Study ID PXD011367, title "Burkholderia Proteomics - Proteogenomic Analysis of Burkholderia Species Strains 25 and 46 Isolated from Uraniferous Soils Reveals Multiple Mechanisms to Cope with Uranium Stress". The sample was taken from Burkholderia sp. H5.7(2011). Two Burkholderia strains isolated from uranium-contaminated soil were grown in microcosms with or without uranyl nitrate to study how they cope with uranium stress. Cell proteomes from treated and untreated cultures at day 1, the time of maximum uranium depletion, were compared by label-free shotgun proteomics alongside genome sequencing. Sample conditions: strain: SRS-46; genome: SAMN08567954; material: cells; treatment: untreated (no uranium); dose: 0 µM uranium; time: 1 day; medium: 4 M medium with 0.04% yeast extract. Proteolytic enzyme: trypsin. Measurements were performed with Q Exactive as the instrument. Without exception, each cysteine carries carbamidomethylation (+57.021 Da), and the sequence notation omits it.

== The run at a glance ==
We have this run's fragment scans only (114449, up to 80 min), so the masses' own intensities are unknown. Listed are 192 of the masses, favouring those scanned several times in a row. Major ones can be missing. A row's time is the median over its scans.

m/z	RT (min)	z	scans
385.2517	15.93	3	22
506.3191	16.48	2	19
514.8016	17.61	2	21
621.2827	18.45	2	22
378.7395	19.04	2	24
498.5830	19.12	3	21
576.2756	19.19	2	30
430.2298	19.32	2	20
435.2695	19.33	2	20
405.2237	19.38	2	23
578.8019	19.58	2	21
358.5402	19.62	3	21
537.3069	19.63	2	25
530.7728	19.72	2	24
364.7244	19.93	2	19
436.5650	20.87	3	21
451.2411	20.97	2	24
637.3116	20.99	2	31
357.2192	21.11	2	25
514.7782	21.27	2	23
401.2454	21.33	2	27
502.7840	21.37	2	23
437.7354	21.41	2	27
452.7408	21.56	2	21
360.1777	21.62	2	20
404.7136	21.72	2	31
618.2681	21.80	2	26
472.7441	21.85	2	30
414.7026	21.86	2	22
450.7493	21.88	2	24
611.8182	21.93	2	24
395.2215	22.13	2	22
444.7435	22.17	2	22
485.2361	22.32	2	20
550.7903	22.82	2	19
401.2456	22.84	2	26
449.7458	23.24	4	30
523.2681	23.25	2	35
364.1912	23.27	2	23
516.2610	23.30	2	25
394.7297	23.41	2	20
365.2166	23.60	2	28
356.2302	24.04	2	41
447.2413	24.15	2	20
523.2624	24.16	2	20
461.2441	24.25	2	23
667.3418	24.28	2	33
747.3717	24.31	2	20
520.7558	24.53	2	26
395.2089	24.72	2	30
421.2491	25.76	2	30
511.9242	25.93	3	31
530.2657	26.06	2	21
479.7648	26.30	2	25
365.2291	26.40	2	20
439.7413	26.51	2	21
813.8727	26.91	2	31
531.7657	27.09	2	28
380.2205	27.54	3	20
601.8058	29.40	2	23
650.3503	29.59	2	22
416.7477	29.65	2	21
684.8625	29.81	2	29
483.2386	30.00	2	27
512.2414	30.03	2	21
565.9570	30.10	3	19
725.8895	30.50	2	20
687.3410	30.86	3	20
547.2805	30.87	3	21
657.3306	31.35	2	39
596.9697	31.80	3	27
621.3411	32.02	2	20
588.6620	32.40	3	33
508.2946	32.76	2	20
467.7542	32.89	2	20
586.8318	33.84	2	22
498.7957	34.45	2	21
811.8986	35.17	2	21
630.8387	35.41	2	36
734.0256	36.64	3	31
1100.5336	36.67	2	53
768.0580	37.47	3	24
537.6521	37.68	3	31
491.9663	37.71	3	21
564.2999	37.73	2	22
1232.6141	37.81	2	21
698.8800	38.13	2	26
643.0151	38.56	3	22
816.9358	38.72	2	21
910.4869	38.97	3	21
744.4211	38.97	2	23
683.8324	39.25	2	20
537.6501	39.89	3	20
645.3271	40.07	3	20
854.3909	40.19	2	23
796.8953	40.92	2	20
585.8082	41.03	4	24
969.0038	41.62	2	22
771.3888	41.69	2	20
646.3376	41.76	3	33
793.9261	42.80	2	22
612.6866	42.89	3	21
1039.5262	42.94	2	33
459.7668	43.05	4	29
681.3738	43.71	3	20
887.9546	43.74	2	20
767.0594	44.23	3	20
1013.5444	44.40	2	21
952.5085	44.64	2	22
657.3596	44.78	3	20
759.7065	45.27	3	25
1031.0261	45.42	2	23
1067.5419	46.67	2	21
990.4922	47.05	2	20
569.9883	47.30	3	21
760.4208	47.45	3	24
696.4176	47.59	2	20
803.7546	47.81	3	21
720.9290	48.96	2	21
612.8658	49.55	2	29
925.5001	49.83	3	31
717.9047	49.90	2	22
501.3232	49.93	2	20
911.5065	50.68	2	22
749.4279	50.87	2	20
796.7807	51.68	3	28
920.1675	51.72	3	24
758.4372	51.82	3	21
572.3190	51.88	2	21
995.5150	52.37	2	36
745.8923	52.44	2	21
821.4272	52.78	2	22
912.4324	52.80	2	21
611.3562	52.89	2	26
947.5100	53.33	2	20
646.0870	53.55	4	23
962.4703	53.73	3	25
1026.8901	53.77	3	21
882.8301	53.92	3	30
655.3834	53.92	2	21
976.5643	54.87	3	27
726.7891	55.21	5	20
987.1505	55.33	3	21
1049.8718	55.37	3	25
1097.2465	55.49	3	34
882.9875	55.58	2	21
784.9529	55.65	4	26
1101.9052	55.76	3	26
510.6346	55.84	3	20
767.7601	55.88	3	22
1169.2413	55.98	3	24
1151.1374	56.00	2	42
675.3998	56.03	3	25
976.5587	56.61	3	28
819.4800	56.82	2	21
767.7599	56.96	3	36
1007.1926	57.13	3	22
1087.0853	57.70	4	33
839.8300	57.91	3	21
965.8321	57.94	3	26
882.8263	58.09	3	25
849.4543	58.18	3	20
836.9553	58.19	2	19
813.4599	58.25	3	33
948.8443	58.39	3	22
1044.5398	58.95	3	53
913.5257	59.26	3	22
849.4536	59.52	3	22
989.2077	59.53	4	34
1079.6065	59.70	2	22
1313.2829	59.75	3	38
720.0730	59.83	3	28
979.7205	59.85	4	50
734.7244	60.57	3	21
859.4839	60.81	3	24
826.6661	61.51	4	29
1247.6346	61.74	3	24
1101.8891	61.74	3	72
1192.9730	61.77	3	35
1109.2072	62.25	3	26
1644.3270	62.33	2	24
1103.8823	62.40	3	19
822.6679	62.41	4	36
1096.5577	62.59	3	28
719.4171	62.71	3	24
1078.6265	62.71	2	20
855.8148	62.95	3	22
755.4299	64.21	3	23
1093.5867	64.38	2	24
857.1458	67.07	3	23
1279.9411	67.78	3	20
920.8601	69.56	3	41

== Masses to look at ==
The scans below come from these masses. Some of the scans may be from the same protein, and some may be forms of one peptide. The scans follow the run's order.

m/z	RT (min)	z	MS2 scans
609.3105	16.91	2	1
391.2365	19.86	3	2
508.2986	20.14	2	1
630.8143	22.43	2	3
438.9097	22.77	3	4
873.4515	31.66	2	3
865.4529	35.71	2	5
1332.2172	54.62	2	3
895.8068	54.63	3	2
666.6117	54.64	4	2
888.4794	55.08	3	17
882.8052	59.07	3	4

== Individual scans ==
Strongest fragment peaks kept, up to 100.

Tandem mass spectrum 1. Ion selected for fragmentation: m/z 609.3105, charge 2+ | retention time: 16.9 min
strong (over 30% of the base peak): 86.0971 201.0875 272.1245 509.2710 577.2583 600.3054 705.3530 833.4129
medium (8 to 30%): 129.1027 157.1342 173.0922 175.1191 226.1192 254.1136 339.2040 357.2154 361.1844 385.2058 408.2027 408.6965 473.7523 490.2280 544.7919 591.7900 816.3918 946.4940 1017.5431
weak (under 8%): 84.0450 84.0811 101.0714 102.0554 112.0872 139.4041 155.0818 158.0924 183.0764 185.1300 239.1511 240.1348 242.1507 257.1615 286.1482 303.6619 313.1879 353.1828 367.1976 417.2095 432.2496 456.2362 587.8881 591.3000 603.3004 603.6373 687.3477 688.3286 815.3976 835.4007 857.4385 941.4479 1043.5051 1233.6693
Best candidate: EAAIQKSEGER, secure
Fragment matches:
y7	833.4129
precursor-H2O^2	600.3054
y6	705.3530
y5	577.2583
b3	272.1245
immonium L/I	86.0971
y9^2	509.2710
b2	201.0875
y8	946.4940
y1	175.1191
y7-NH3	816.3918
y8^2	473.7523
y10^2	544.7919
y7-NH3^2	408.6965
b3-H2O	254.1136
y3	361.1844
a2	173.0922
AI-CO internal	157.1342
y9	1017.5431
y7-H2O^2	408.2027
y4	490.2280
a4	357.2154
b4	385.2058
b4-H2O	367.1976
y7-H2O	815.3976
b2-H2O	183.0764
IQ internal	242.1507
y7^2	417.2095
immonium Q	101.0714
QK internal	257.1615
immonium E-H2O	84.0450
AIQ internal	313.1879
immonium K-NH3	84.0811
a1	102.0554
y6-NH3	688.3286
AI internal	185.1300
immonium R-NH3	112.0872
b10	1043.5051
y6-H2O	687.3477
b8	857.4385
y6^2	353.1828
y2-H2O	286.1482
y1-NH3	158.0924

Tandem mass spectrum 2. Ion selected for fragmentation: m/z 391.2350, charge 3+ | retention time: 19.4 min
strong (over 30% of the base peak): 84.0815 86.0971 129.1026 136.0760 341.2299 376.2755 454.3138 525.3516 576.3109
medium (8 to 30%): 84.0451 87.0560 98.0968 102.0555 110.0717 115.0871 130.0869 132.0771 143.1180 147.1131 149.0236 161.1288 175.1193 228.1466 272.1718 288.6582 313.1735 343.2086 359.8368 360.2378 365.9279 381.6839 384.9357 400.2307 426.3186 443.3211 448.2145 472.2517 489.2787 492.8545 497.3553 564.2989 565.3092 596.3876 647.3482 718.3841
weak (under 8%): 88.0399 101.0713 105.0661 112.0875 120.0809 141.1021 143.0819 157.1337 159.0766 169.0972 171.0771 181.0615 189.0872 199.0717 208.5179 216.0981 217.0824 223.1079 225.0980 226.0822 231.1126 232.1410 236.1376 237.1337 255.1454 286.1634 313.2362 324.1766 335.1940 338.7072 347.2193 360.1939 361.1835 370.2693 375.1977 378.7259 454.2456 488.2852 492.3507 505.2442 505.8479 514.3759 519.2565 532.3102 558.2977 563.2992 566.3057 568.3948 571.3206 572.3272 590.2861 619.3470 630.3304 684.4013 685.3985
Best candidate: RALIAASEGRK, secure
Fragment matches:
b4	454.3138
immonium L/I	86.0971
b5	525.3516
y5	576.3109
immonium K-NH3	84.0815
b3	341.2299
y1-H2O	129.1026
y6	647.3482
a4	426.3186
y7	718.3841
y4	489.2787
y3	360.2378
b6	596.3876
y3-NH3	343.2086
y5^2	288.6582
immonium E-H2O	84.0451
y1	147.1131
a5	497.3553
y1-NH3	130.0869
y4-NH3	472.2517
immonium E	102.0555
b2	228.1466
y6^2	324.1766
a3	313.2362
a6	568.3948
y5-H2O	558.2977
y4-H2O^2	236.1376
immonium R-NH3	112.0875

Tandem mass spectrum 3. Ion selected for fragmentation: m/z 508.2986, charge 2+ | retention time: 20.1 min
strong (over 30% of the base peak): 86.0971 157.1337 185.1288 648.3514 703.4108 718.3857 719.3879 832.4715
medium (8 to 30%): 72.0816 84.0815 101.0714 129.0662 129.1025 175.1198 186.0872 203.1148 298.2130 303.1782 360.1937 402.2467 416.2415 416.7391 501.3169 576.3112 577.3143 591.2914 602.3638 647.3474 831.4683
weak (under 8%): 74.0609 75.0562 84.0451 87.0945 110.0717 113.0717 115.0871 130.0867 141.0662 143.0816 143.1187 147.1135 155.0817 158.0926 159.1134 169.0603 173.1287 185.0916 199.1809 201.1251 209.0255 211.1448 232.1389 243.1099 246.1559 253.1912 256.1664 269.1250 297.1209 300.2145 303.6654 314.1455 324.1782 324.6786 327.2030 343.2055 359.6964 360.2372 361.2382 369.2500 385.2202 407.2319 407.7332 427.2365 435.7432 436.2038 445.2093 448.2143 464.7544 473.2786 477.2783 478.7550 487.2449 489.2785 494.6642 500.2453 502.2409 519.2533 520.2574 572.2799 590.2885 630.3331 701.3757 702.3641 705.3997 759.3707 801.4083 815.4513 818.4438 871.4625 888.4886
Relative to scan 2, the neutral mass is about 156.10 Da lighter. The peaks in common include that scan's y1, y3, y4, y5, y6, y6^2 and y7. Shifted by that mass: scan 2's b3 to 185.1288 (b2 here), b4 to 298.2130 (b3 here), b5 to 369.2500 (b4 here).
Best candidate: ALIAASEGRK, secure
Fragment matches:
immonium L/I	86.0971
b2	185.1288
a2	157.1337
y7	718.3857
y6	647.3474
b3	298.2130
y5	576.3112
immonium K-NH3	84.0815
y1-H2O	129.1025
y8	831.4683
y8^2	416.2415
y7^2	359.6964
y3	360.2372
b4	369.2500
y4	489.2785
IAA internal	256.1664
immonium E-H2O	84.0451
y8-H2O^2	407.2319
y6^2	324.1782
y1	147.1135
y3-NH3	343.2055
y1-NH3	130.0867

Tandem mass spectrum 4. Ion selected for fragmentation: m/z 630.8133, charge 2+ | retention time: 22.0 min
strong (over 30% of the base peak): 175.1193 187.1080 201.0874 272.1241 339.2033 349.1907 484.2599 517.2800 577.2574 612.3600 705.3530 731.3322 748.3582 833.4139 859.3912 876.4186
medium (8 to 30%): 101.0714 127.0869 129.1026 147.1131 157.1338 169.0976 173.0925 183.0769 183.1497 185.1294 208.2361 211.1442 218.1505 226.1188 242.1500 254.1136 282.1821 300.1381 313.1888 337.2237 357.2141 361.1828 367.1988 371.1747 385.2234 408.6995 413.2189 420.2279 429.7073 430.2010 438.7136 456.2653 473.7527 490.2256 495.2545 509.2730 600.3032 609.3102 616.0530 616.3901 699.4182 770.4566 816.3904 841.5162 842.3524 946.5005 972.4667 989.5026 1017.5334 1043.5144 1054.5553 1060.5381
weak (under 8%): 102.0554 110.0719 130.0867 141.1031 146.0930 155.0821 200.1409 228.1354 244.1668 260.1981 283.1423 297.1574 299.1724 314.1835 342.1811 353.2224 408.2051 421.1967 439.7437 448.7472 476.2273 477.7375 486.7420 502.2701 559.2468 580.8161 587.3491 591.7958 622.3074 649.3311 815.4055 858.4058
Compared with scan 1, this peptide measures about 43.01 Da heavier. The peaks in common include that scan's b2, b3, y1, y3, y4 and y5. Moved by the same mass, divided by the ion's charge: scan 1's y6 to 748.3582, y7 to 876.4186, y7^2 to 438.7136, y8 to 989.5026, y8^2 to 495.2545.
Best candidate: EAAIQK[Carbamyl]SEGER, probable
Fragment matches:
y5	577.2574
y7	876.4186
y7-NH3	859.3912
b3	272.1241
y6	748.3582
b2	201.0874
y6-NH3	731.3322
y1	175.1193
y3	361.1828
AI-CO internal	157.1338
a2	173.0925
y8	989.5026
b3-H2O	254.1136
y4	490.2256
b2-H2O	183.0769
b4-H2O	367.1988
IQ internal	242.1500
immonium Q	101.0714
y7-H2O^2	429.7073
y8^2	495.2545
y9	1060.5381
y7-NH3^2	430.2010
y8-NH3	972.4667
y9-NH3	1043.5144
AI internal	185.1294
y7^2	438.7136
AIQ internal	313.1888
y7-H2O	858.4058
a1	102.0554
y8-NH3^2	486.7420
y5-H2O	559.2468

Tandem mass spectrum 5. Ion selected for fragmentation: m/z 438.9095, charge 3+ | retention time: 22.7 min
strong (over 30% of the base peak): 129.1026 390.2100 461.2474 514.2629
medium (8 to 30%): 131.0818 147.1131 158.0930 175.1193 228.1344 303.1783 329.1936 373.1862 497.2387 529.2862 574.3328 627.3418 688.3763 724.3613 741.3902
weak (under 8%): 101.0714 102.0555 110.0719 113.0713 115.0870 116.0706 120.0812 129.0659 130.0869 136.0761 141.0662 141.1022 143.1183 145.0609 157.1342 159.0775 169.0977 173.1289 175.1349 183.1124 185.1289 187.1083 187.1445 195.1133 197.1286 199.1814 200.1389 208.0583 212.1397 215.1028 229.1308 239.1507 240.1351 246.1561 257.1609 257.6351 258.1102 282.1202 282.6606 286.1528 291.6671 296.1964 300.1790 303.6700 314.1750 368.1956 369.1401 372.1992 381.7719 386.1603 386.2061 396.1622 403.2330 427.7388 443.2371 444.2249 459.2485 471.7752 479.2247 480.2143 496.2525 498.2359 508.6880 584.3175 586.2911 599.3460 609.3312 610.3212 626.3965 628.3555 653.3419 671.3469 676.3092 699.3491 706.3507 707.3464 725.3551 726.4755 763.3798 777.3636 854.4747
Best candidate: KQEQINLASGAR, secure
Fragment matches:
y4	390.2100
y5	461.2474
b4	514.2629
y1	175.1193
y6	574.3328
b6	741.3902
y3	303.1783
b5	627.3418
b4-NH3	497.2387
y7	688.3763
b6-NH3	724.3613
AS-CO internal	131.0818
y1-NH3	158.0930
IN internal	228.1344
y4-NH3	373.1862
AS internal	159.0775
b4-H2O	496.2525
IN-CO internal	200.1389
immonium Q	101.0714
b2-NH3	240.1351
b5-NH3	610.3212
b7	854.4747
y5-H2O	443.2371
y3-NH3	286.1528
b2	257.1609
y5-NH3	444.2249
LA internal	185.1289
y2-NH3	229.1308
LA-CO internal	157.1342
y7-NH3	671.3469
y2	246.1561
y4-H2O	372.1992
b5-H2O	609.3312
b3	386.2061
SG internal	145.0609
immonium E	102.0555
QE internal	258.1102
b4^2	257.6351
AS-H2O internal	141.0662
GA internal	129.0659
b2-H2O	239.1507
b7^2	427.7388
b3-H2O	368.1956
b5^2	314.1750

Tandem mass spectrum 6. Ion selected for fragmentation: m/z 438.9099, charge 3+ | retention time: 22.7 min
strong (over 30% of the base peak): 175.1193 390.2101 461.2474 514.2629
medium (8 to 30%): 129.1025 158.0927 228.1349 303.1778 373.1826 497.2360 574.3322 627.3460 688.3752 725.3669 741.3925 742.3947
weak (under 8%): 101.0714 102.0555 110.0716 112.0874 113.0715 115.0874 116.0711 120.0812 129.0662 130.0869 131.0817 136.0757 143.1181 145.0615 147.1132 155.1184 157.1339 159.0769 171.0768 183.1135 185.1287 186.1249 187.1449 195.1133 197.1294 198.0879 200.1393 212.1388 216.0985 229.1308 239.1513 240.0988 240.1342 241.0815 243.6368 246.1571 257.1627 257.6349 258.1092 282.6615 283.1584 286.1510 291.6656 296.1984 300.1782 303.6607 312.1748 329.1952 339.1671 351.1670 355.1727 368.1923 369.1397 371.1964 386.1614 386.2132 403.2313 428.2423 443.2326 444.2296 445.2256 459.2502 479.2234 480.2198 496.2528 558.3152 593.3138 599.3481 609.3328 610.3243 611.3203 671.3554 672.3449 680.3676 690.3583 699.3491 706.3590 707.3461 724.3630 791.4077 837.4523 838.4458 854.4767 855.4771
The same precursor as scan 5 and at about the same time. The peaks in common include scan 5's b7, y1, y2, y3, y4, y5, y6 and y7.
Best candidate: KQEQINLASGAR, secure
Fragment matches:
y4	390.2101
y5	461.2474
y1	175.1193
b4	514.2629
y6	574.3322
y3	303.1778
b6	741.3925
b4-NH3	497.2360
b5	627.3460
y7	688.3752
y1-NH3	158.0927
IN internal	228.1349
y4-NH3	373.1826
QE internal	258.1092
IN-CO internal	200.1393
y3-NH3	286.1510
b6-NH3	724.3630
y2-NH3	229.1308
y5-H2O	443.2326
b4-H2O	496.2528
immonium Q	101.0714
b2-NH3	240.1342
b2	257.1627
b5-NH3	610.3243
b2-H2O	239.1513
b6^2	371.1964
QE-H2O internal	240.0988
GA internal	129.0662
AS-CO internal	131.0817
a5	599.3481
ASG internal	216.0985
LA-CO internal	157.1339
immonium R-NH3	112.0874
b3-H2O	368.1923
AS internal	159.0769
y2	246.1571
SG internal	145.0615
b4^2	257.6349
ASG-H2O internal	198.0879
b7	854.4767
b5-H2O	609.3328
b7-NH3	837.4523
immonium E	102.0555
LA internal	185.1287

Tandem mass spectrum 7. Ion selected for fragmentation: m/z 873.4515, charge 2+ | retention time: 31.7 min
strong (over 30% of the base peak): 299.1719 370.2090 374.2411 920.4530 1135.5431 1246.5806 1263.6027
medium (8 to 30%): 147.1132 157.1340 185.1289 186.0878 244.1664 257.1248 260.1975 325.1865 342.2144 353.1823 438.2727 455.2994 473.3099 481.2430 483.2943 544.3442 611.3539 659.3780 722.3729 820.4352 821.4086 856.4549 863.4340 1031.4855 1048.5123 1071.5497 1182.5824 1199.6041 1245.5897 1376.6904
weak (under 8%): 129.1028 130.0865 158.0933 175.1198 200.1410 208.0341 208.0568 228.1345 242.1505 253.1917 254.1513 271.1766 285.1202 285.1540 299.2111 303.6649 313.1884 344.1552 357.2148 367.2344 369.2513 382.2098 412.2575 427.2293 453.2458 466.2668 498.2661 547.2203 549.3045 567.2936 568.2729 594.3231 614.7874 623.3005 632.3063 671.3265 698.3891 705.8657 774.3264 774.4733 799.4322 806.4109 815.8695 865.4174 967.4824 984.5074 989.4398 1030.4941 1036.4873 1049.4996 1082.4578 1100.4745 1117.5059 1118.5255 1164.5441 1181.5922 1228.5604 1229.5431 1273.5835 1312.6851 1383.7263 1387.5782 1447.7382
Best candidate: IANAIQSQGGM[Oxidation]DAVNLK, secure
Fragment matches:
b4	370.2090
y11	1135.5431
b3	299.1719
y9	920.4530
y12	1263.6027
y12-NH3	1246.5806
y3	374.2411
y11-CH4SO	1071.5497
ANA internal	257.1248
a4	342.2144
y13	1376.6904
y9-CH4SO	856.4549
AN internal	186.0878
y4-H2O	455.2994
b5	483.2943
y5	544.3442
b2	185.1289
b4-NH3	353.1823
y12-CH4SO	1199.6041
y10	1048.5123
a2	157.1340
y4	473.3099
y2	260.1975
y1	147.1132
y6	659.3780
y8	863.4340
y12-H2O	1245.5897
y10-NH3	1031.4855
b6	611.3539
y1-H2O	129.1028
y13-CH4SO	1312.6851
AN-CO internal	158.0933
b5-NH3	466.2668
y12-H2O^2	623.3005
IQ internal	242.1505
y3-NH3	357.2148
y10-CH4SO	984.5074
AIQ internal	313.1884
NAIQ internal	427.2293
b6-NH3	594.3231
y12^2	632.3063
y11^2	568.2729
y8-CH4SO	799.4322
y14	1447.7382
NL internal	228.1345
y7	806.4109
a3	271.1766
y10-H2O	1030.4941
y11-NH3	1118.5255
y1-NH3	130.0865
b7	698.3891
y14-CH4SO	1383.7263
b13	1273.5835
NL-CO internal	200.1410
AVN internal	285.1540
QSQ internal	344.1552

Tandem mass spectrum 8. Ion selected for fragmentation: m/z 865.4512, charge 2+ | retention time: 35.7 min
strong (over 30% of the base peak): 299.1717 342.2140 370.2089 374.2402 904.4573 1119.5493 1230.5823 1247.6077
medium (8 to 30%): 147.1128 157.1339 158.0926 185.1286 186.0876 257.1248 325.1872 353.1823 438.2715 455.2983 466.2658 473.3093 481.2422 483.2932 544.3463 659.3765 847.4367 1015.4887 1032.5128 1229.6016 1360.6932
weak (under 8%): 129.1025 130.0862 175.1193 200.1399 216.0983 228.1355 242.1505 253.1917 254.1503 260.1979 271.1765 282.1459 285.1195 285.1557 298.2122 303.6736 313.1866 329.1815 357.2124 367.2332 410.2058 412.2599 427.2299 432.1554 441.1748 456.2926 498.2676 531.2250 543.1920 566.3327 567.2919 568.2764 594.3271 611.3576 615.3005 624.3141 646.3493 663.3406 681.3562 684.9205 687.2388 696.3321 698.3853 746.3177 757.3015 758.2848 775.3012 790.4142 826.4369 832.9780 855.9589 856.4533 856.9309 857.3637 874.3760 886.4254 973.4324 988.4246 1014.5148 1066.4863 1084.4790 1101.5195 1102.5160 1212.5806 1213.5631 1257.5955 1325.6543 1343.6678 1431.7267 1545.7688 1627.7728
Relative to scan 7, this peptide measures about 16.00 Da lighter. Recurring here: scan 7's b6, b7, y1, y2, y3, y4, y5 and y6. Shifted by that mass: scan 7's b13 to 1257.5955, y7 to 790.4142, y8 to 847.4367, y9 to 904.4573, y10 to 1032.5128.
Best candidate: IANAIQSQGGMDAVNLK, secure
Fragment matches:
b4	370.2089
y11	1119.5493
b3	299.1717
y9	904.4573
y12	1247.6077
y12-NH3	1230.5823
y3	374.2402
a4	342.2140
ANA internal	257.1248
y13	1360.6932
y5	544.3463
AN internal	186.0876
b5	483.2932
b2	185.1286
y4-H2O	455.2983
y8	847.4367
y10-NH3	1015.4887
b4-NH3	353.1823
y12-H2O	1229.6016
y10	1032.5128
y6	659.3765
y4	473.3093
a2	157.1339
y1	147.1128
AN-CO internal	158.0926
b5-NH3	466.2658
y2	260.1979
y14	1431.7267
b6	611.3576
IQ internal	242.1505
y11-NH3	1102.5160
y3-NH3	357.2124
y12-H2O^2	615.3005
y7	790.4142
a3	271.1765
y1-H2O	129.1025
AIQ internal	313.1866
b6-NH3	594.3271
precursor-H2O^2	856.4533
precursor-NH3^2	856.9309
y1-NH3	130.0862
y10-H2O	1014.5148
b7	698.3853
NAIQ internal	427.2299
b8	826.4369
b7-NH3	681.3562
NL-CO internal	200.1399
b3-NH3	282.1459
y15	1545.7688
b13	1257.5955
QS internal	216.0983
y13-NH3	1343.6678
IQS internal	329.1815
AVN internal	285.1557
NL internal	228.1355

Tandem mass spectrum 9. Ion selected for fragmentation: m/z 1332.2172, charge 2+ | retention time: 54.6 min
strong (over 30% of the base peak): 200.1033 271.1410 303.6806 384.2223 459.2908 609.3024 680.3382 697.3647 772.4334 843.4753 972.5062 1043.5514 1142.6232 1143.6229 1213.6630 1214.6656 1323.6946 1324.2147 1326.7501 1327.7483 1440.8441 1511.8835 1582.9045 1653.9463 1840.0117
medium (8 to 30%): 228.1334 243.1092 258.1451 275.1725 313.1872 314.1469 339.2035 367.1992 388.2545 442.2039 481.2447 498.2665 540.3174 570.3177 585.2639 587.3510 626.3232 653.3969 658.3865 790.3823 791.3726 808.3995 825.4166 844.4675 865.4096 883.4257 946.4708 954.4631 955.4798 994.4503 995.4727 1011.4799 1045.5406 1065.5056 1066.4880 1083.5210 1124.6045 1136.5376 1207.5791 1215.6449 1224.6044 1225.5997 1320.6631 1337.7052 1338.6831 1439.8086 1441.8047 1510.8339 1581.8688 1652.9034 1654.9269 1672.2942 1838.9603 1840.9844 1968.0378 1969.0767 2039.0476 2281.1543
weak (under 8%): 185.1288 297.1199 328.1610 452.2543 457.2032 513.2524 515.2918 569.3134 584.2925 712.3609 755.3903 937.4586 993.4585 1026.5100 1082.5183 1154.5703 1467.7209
Best candidate: QAAINQAQGEAAAILAVAEANAQAIQK, secure
Fragment matches:
y10	1043.5514
b7-NH3	680.3382
y13 M+1	1327.7483
y12 M+1	1214.6656
y13	1326.7501
y12	1213.6630
b6-NH3	609.3024
b3	271.1410
y9	972.5062
y11 M+1	1143.6229
y8	843.4753
y11	1142.6232
y4	459.2908
b4	384.2223
b2	200.1033
y7	772.4334
b7	697.3647
precursor-NH3^2	1323.6946
b5	498.2665
y6	658.3865
y14	1439.8086
y16	1581.8688
b8-NH3	808.3995
NQ internal	243.1092
NQAQ internal	442.2039
y5	587.3510
y15	1510.8339
b5-NH3	481.2447
b6	626.3232
b4-NH3	367.1992
y3	388.2545
b10-NH3	994.4503
QAI internal	313.1872
b9-NH3	865.4096
y2	275.1725
y2-NH3	258.1451
NQA internal	314.1469
y17	1652.9034
b13-NH3	1207.5791
y19	1838.9603
b13 M+1	1225.5997
b11-NH3	1065.5056
b14	1337.7052
b8	825.4166
b13	1224.6044
y9-NH3	955.4798
b10	1011.4799
b14-NH3	1320.6631
y5-NH3	570.3177
b11 M+1	1083.5210
y11-H2O	1124.6045
IN internal	228.1334
b12-NH3	1136.5376
b11	1082.5183
QAQ internal	328.1610
AI internal	185.1288
y10-NH3	1026.5100
y7-NH3	755.3903
b10-H2O	993.4585

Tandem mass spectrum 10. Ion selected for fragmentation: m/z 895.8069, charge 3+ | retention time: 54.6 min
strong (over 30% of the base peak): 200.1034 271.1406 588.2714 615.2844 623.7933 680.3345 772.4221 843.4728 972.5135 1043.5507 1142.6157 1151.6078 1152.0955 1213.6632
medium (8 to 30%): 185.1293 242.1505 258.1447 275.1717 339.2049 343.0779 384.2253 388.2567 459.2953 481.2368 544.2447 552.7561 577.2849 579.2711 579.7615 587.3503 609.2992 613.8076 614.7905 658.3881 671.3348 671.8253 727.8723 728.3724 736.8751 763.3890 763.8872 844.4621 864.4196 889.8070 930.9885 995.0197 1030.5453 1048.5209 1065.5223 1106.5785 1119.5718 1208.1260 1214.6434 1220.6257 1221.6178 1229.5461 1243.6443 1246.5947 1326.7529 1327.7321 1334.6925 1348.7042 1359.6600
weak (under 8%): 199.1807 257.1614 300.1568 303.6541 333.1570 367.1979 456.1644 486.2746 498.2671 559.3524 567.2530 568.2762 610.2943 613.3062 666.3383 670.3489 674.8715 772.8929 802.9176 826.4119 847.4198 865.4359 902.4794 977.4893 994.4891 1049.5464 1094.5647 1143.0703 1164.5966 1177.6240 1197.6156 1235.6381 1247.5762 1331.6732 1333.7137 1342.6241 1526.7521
Compared with scan 9, the neutral mass is about 21.98 Da heavier. Shared peaks include scan 9's y6, y7, y8, y9, y10, y11, y12 and y13. Moved by the same mass: that scan's b13 to 1246.5947, b14 to 1359.6600.
Best candidate: QAAINQAQGEAAAILAVAEANAQAIQK with a sodium ion in place of a proton (+21.982 Da) (unlocalised), probable
Fragment matches:
y10	1043.5507
y9	972.5135
y12	1213.6632
y11	1142.6157
b7-NH3	680.3345
b3	271.1406
y8	843.4728
y23^2	1151.6078
y7	772.4221
b2	200.1034
precursor-H2O^3	889.8070
b13-NH3	1229.5461
y21^2	1030.5453
y4	459.2953
y13	1326.7529
b13	1246.5947
y2-NH3	258.1447
y2	275.1717
b14	1359.6600
y3	388.2567
y6	658.3881
y24^2	1208.1260
b4	384.2253
y25^2	1243.6443
y20^2	995.0197
IQ internal	242.1505
b6-NH3	609.2992
AI internal	185.1293
y5	587.3503
y19^2	930.9885
b9-H2O	864.4196
b5-NH3	481.2368
y22^2	1094.5647
y2-H2O	257.1614
y18^2	902.4794
y23-NH3^2	1143.0703
b14-NH3	1342.6241
b5	498.2671
b16-NH3	1526.7521
a14	1331.6732
b4-NH3	367.1979
VAE internal	300.1568

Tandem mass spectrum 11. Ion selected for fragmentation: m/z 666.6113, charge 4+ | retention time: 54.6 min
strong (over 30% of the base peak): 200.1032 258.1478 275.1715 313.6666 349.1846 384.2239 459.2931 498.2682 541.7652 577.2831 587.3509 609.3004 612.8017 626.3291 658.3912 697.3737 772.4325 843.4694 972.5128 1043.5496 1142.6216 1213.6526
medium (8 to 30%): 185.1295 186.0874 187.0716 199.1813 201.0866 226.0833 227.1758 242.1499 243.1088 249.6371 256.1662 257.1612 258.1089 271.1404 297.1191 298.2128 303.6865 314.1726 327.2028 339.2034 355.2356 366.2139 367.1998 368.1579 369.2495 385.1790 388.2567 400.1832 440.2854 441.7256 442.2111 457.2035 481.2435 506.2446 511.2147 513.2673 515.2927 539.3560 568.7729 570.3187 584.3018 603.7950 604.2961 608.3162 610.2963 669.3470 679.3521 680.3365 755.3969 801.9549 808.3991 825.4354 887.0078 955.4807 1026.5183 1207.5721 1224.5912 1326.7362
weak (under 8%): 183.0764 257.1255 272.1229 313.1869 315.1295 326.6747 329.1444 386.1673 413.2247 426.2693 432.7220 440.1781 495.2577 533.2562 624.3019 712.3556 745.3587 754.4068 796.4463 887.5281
The same neutral mass as scan 9, at another charge and at about the same time. Shared peaks include that scan's y6, y7, y8, y9, y10, y11, y12 and y13.
Best candidate: QAAINQAQGEAAAILAVAEANAQAIQK, secure
Fragment matches:
y10	1043.5496
y7	772.4325
y9	972.5128
y8	843.4694
b6	626.3291
y4	459.2931
b6-NH3	609.3004
y2-NH3	258.1478
b5	498.2682
y11	1142.6216
y6	658.3912
y2	275.1715
y12	1213.6526
b2	200.1032
b4	384.2239
y5	587.3509
b3	271.1404
y3	388.2567
y10-H2O^2	513.2673
b7-NH3	680.3365
EA internal	201.0866
GEA internal	258.1089
y2-H2O	257.1612
y13	1326.7362
b13	1224.5912
b6-H2O	608.3162
b5-NH3	481.2435
b8-NH3	808.3991
y10-NH3	1026.5183
y7-NH3	755.3969
IL-CO internal	199.1813
y5-NH3	570.3187
GE internal	187.0716
IL internal	227.1758
NQ internal	243.1088
AI internal	185.1295
b4-NH3	367.1998
AIL internal	298.2128
AAI internal	256.1662
IQ internal	242.1499
QGE-H2O internal	297.1191
b13-NH3	1207.5721
b7-H2O	679.3521
QG internal	186.0874
b4-H2O	366.2139
AAIL internal	369.2495
y9-NH3	955.4807
AAAI internal	327.2028
LAVA internal	355.2356
QGE internal	315.1295
AQGE internal	386.1673
b2-NH3	183.0764
QAI internal	313.1869
GEAA internal	329.1444
AQG internal	257.1255
EAA internal	272.1229

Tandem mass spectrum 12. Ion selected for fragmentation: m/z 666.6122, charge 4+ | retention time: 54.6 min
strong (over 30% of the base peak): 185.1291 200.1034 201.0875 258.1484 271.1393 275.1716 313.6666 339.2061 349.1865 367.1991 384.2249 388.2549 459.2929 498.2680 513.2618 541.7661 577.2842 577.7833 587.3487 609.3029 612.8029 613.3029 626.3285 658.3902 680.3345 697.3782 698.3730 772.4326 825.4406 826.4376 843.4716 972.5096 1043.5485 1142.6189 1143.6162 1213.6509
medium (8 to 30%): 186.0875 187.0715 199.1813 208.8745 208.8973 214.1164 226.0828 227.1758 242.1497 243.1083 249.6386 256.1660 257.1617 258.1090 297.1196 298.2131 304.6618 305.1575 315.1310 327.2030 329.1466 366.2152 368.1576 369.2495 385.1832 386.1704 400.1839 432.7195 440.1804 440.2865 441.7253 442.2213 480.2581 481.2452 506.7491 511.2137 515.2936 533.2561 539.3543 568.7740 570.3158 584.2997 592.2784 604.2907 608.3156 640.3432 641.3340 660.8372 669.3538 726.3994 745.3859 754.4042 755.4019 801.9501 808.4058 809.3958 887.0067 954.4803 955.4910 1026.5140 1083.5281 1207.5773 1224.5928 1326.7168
Same neutral mass as scan 9, in a different charge state and at about the same time. Shared peaks include scan 9's y5, y6, y7, y8, y9, y10, y11 and y12.
Best candidate: QAAINQAQGEAAAILAVAEANAQAIQK, secure
Fragment matches:
y10	1043.5485
y9	972.5096
y8	843.4716
b6	626.3285
y7	772.4326
y4	459.2929
y2-NH3	258.1484
b6-NH3	609.3029
b2	200.1034
b5	498.2680
y6	658.3902
y5	587.3487
b4	384.2249
y2	275.1716
b7-NH3	680.3345
b3	271.1393
y12	1213.6509
y11 M+1	1143.6162
y11	1142.6189
y8-NH3	826.4376
y3	388.2549
EA internal	201.0875
b4-NH3	367.1991
AI internal	185.1291
b6-H2O	608.3156
GEA internal	258.1090
y7-NH3	755.4019
b13	1224.5928
b5-NH3	481.2452
b8-NH3	808.4058
GE internal	187.0715
y2-H2O	257.1617
IL internal	227.1758
AIL internal	298.2131
IL-CO internal	199.1813
QGE internal	315.1310
NQ internal	243.1083
y10-NH3	1026.5140
QAQG internal	385.1832
AAIL internal	369.2495
QG internal	186.0875
y9-NH3	955.4910
b4-H2O	366.2152
AAI internal	256.1660
QGE-H2O internal	297.1196
AAAI internal	327.2030
IQ internal	242.1497
GEAA internal	329.1466
AQGE internal	386.1704
b5-H2O	480.2581
b13-NH3	1207.5773

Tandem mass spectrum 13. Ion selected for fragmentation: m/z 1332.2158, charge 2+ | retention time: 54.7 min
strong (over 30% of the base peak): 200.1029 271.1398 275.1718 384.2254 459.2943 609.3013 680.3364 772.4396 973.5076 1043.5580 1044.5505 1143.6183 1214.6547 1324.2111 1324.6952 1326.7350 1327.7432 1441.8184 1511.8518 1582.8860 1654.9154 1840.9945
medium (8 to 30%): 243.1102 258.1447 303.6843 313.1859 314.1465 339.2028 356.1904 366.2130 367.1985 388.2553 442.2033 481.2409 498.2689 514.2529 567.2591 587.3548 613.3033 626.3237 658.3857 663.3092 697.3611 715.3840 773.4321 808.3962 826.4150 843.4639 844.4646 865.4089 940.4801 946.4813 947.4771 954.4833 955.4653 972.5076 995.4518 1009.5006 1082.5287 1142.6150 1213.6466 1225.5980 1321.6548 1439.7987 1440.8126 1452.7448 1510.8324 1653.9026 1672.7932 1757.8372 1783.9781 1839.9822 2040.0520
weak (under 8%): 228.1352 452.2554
The same neutral mass as scan 11, at another charge and at about the same time. The peaks in common include that scan's y6, y7, y8, y9, y10, y11, y12 and y13.
Best candidate: QAAINQAQGEAAAILAVAEANAQAIQK, secure
Fragment matches:
b7-NH3	680.3364
y10	1043.5580
b6-NH3	609.3013
b3	271.1398
y7	772.4396
y13	1326.7350
y4	459.2943
b4	384.2254
b2	200.1029
y2	275.1718
y6	658.3857
y9	972.5076
y12	1213.6466
y8	843.4639
y11	1142.6150
b4-NH3	367.1985
y3	388.2553
b5-NH3	481.2409
b5	498.2689
b8-NH3	808.3962
b7	697.3611
y9-H2O	954.4833
y9-NH3	955.4653
y2-NH3	258.1447
y5	587.3548
y15	1510.8324
NQ internal	243.1102
NQA internal	314.1465
y14	1439.7987
QAI internal	313.1859
NQAQ internal	442.2033
b4-H2O	366.2130
b6	626.3237
b9-NH3	865.4089
INQ internal	356.1904
b11	1082.5287
IN internal	228.1352

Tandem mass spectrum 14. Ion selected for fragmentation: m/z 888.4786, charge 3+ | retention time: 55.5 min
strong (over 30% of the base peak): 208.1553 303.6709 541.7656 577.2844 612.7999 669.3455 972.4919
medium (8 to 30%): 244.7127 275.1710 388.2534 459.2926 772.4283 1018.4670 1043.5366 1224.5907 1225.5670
The same neutral mass as scan 11, in a different charge state. Shared peaks include scan 11's b13, y2, y3, y4, y7, y9 and y10.
Best candidate: QAAINQAQGEAAAILAVAEANAQAIQK, probable
Fragment matches:
y9	972.4919
y10	1043.5366
y7	772.4283
b13	1224.5907
y4	459.2926
y2	275.1710
y3	388.2534

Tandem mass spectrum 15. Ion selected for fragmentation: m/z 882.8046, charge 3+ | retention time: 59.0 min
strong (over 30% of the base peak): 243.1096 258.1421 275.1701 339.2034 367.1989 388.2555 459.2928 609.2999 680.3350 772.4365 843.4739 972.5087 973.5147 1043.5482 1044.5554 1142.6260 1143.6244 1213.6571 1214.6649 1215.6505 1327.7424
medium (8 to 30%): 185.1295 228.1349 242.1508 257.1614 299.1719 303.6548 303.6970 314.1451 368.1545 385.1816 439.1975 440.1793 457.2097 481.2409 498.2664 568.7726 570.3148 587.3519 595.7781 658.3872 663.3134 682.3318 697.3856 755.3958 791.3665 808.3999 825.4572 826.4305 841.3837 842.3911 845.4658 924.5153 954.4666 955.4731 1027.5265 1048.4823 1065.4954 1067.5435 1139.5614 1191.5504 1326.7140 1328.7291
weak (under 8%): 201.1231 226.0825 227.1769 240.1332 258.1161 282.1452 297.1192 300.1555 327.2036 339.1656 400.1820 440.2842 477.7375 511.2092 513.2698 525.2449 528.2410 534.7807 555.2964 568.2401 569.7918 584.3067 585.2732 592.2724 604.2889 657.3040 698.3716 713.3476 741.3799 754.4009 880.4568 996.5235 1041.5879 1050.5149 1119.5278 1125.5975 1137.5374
Compared with scan 14, this peptide measures about 17.02 Da lighter. Recurring here: that scan's y2, y3, y4, y7, y9 and y10.
Best candidate: [Gln->pyro-Glu]-QAAINQAQGEAAAILAVAEANAQAIQK, secure
Fragment matches:
y10 M+1	1044.5554
a4	339.2034
b6	609.2999
y10	1043.5482
b7	680.3350
b4	367.1989
y9 M+1	973.5147
y9	972.5087
y8	843.4739
y11 M+1	1143.6244
y11	1142.6260
y7	772.4365
y4	459.2928
y2	275.1701
y2-NH3	258.1421
y3	388.2555
NQ internal	243.1096
y12	1213.6571
b5	481.2409
y2-H2O	257.1614
y6	658.3872
y9-NH3	955.4731
NQA internal	314.1451
y8-NH3	826.4305
y5	587.3519
IN internal	228.1349
y7-NH3	755.3958
IQ internal	242.1508
AI internal	185.1295
AIN internal	299.1719
b8	808.3999
b7-NH3	663.3134
QAQG internal	385.1816
b11	1065.4954
b8-NH3	791.3665
b11-NH3	1048.4823
y11-NH3	1125.5975
AAAI internal	327.2036
y10-H2O^2	513.2698
b6-NH3	592.2724
VAE internal	300.1555
IL internal	227.1769
VAE-H2O internal	282.1452

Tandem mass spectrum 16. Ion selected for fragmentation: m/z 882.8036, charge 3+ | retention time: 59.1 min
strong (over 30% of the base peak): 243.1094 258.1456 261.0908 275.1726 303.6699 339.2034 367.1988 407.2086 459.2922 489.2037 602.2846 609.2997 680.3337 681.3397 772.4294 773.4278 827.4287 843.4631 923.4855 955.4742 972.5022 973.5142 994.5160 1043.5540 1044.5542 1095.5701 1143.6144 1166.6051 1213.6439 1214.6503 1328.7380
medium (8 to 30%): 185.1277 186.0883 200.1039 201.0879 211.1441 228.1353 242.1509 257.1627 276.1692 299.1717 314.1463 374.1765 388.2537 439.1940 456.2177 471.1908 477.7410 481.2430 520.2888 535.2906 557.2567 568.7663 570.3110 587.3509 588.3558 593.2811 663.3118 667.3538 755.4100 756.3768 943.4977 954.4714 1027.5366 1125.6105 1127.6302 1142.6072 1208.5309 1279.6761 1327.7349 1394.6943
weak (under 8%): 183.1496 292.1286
Same precursor as scan 15 and at about the same time. Shared peaks include scan 15's y4, y5, y7, y8, y9, y10, y11 and y12.
Best candidate: [Gln->pyro-Glu]-QAAINQAQGEAAAILAVAEANAQAIQK, secure
Fragment matches:
a4	339.2034
b6	609.2997
b4	367.1988
y10	1043.5540
b7	680.3337
y12 M+1	1214.6503
y8	843.4631
y4	459.2922
y9	972.5022
y12	1213.6439
y2-NH3	258.1456
y7	772.4294
y2	275.1726
y9-NH3	955.4742
b5	481.2430
y2-H2O	257.1627
y3	388.2537
y11	1142.6072
AIN internal	299.1717
b7-NH3	663.3118
y11-NH3	1125.6105
y5	587.3509
NQA internal	314.1463
AVA internal	242.1509
y7-NH3	755.4100

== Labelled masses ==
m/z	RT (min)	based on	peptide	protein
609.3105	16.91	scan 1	EAAIQKSEGER	Paraslipin (A0AB74DB25)
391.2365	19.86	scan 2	RALIAASEGRK	Paraslipin (A0AB74DB25)
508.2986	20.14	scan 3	ALIAASEGRK	Paraslipin (A0AB74DB25)
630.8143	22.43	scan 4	EAAIQK[Carbamyl]SEGER	Paraslipin (A0AB74DB25)
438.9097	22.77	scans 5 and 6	KQEQINLASGAR	Paraslipin (A0AB74DB25)
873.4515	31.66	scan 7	IANAIQSQGGM[Oxidation]DAVNLK	Paraslipin (A0AB74DB25)
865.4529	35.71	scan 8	IANAIQSQGGMDAVNLK	Paraslipin (A0AB74DB25)
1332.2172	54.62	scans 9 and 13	QAAINQAQGEAAAILAVAEANAQAIQK	Paraslipin (A0AB74DB25)
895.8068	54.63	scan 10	QAAINQAQGEAAAILAVAEANAQAIQK and a sodium ion in place of a proton (+21.982 Da), position not fixed by the fragments	Paraslipin (A0AB74DB25)
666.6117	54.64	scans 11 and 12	QAAINQAQGEAAAILAVAEANAQAIQK	Paraslipin (A0AB74DB25)
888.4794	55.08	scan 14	QAAINQAQGEAAAILAVAEANAQAIQK	Paraslipin (A0AB74DB25)
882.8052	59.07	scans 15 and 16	[Gln->pyro-Glu]-QAAINQAQGEAAAILAVAEANAQAIQK	Paraslipin (A0AB74DB25)

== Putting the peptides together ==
- Scans 1, 2, 3, 4, 5, 6, 7, 8, 9, 10, 11, 12, 13, 14, 15 and 16: 6 peptides of Paraslipin (DF015_07990, A0AB74DB25, Burkholderia ubonensis). These scans cover residues 185-261 of its 315 residues.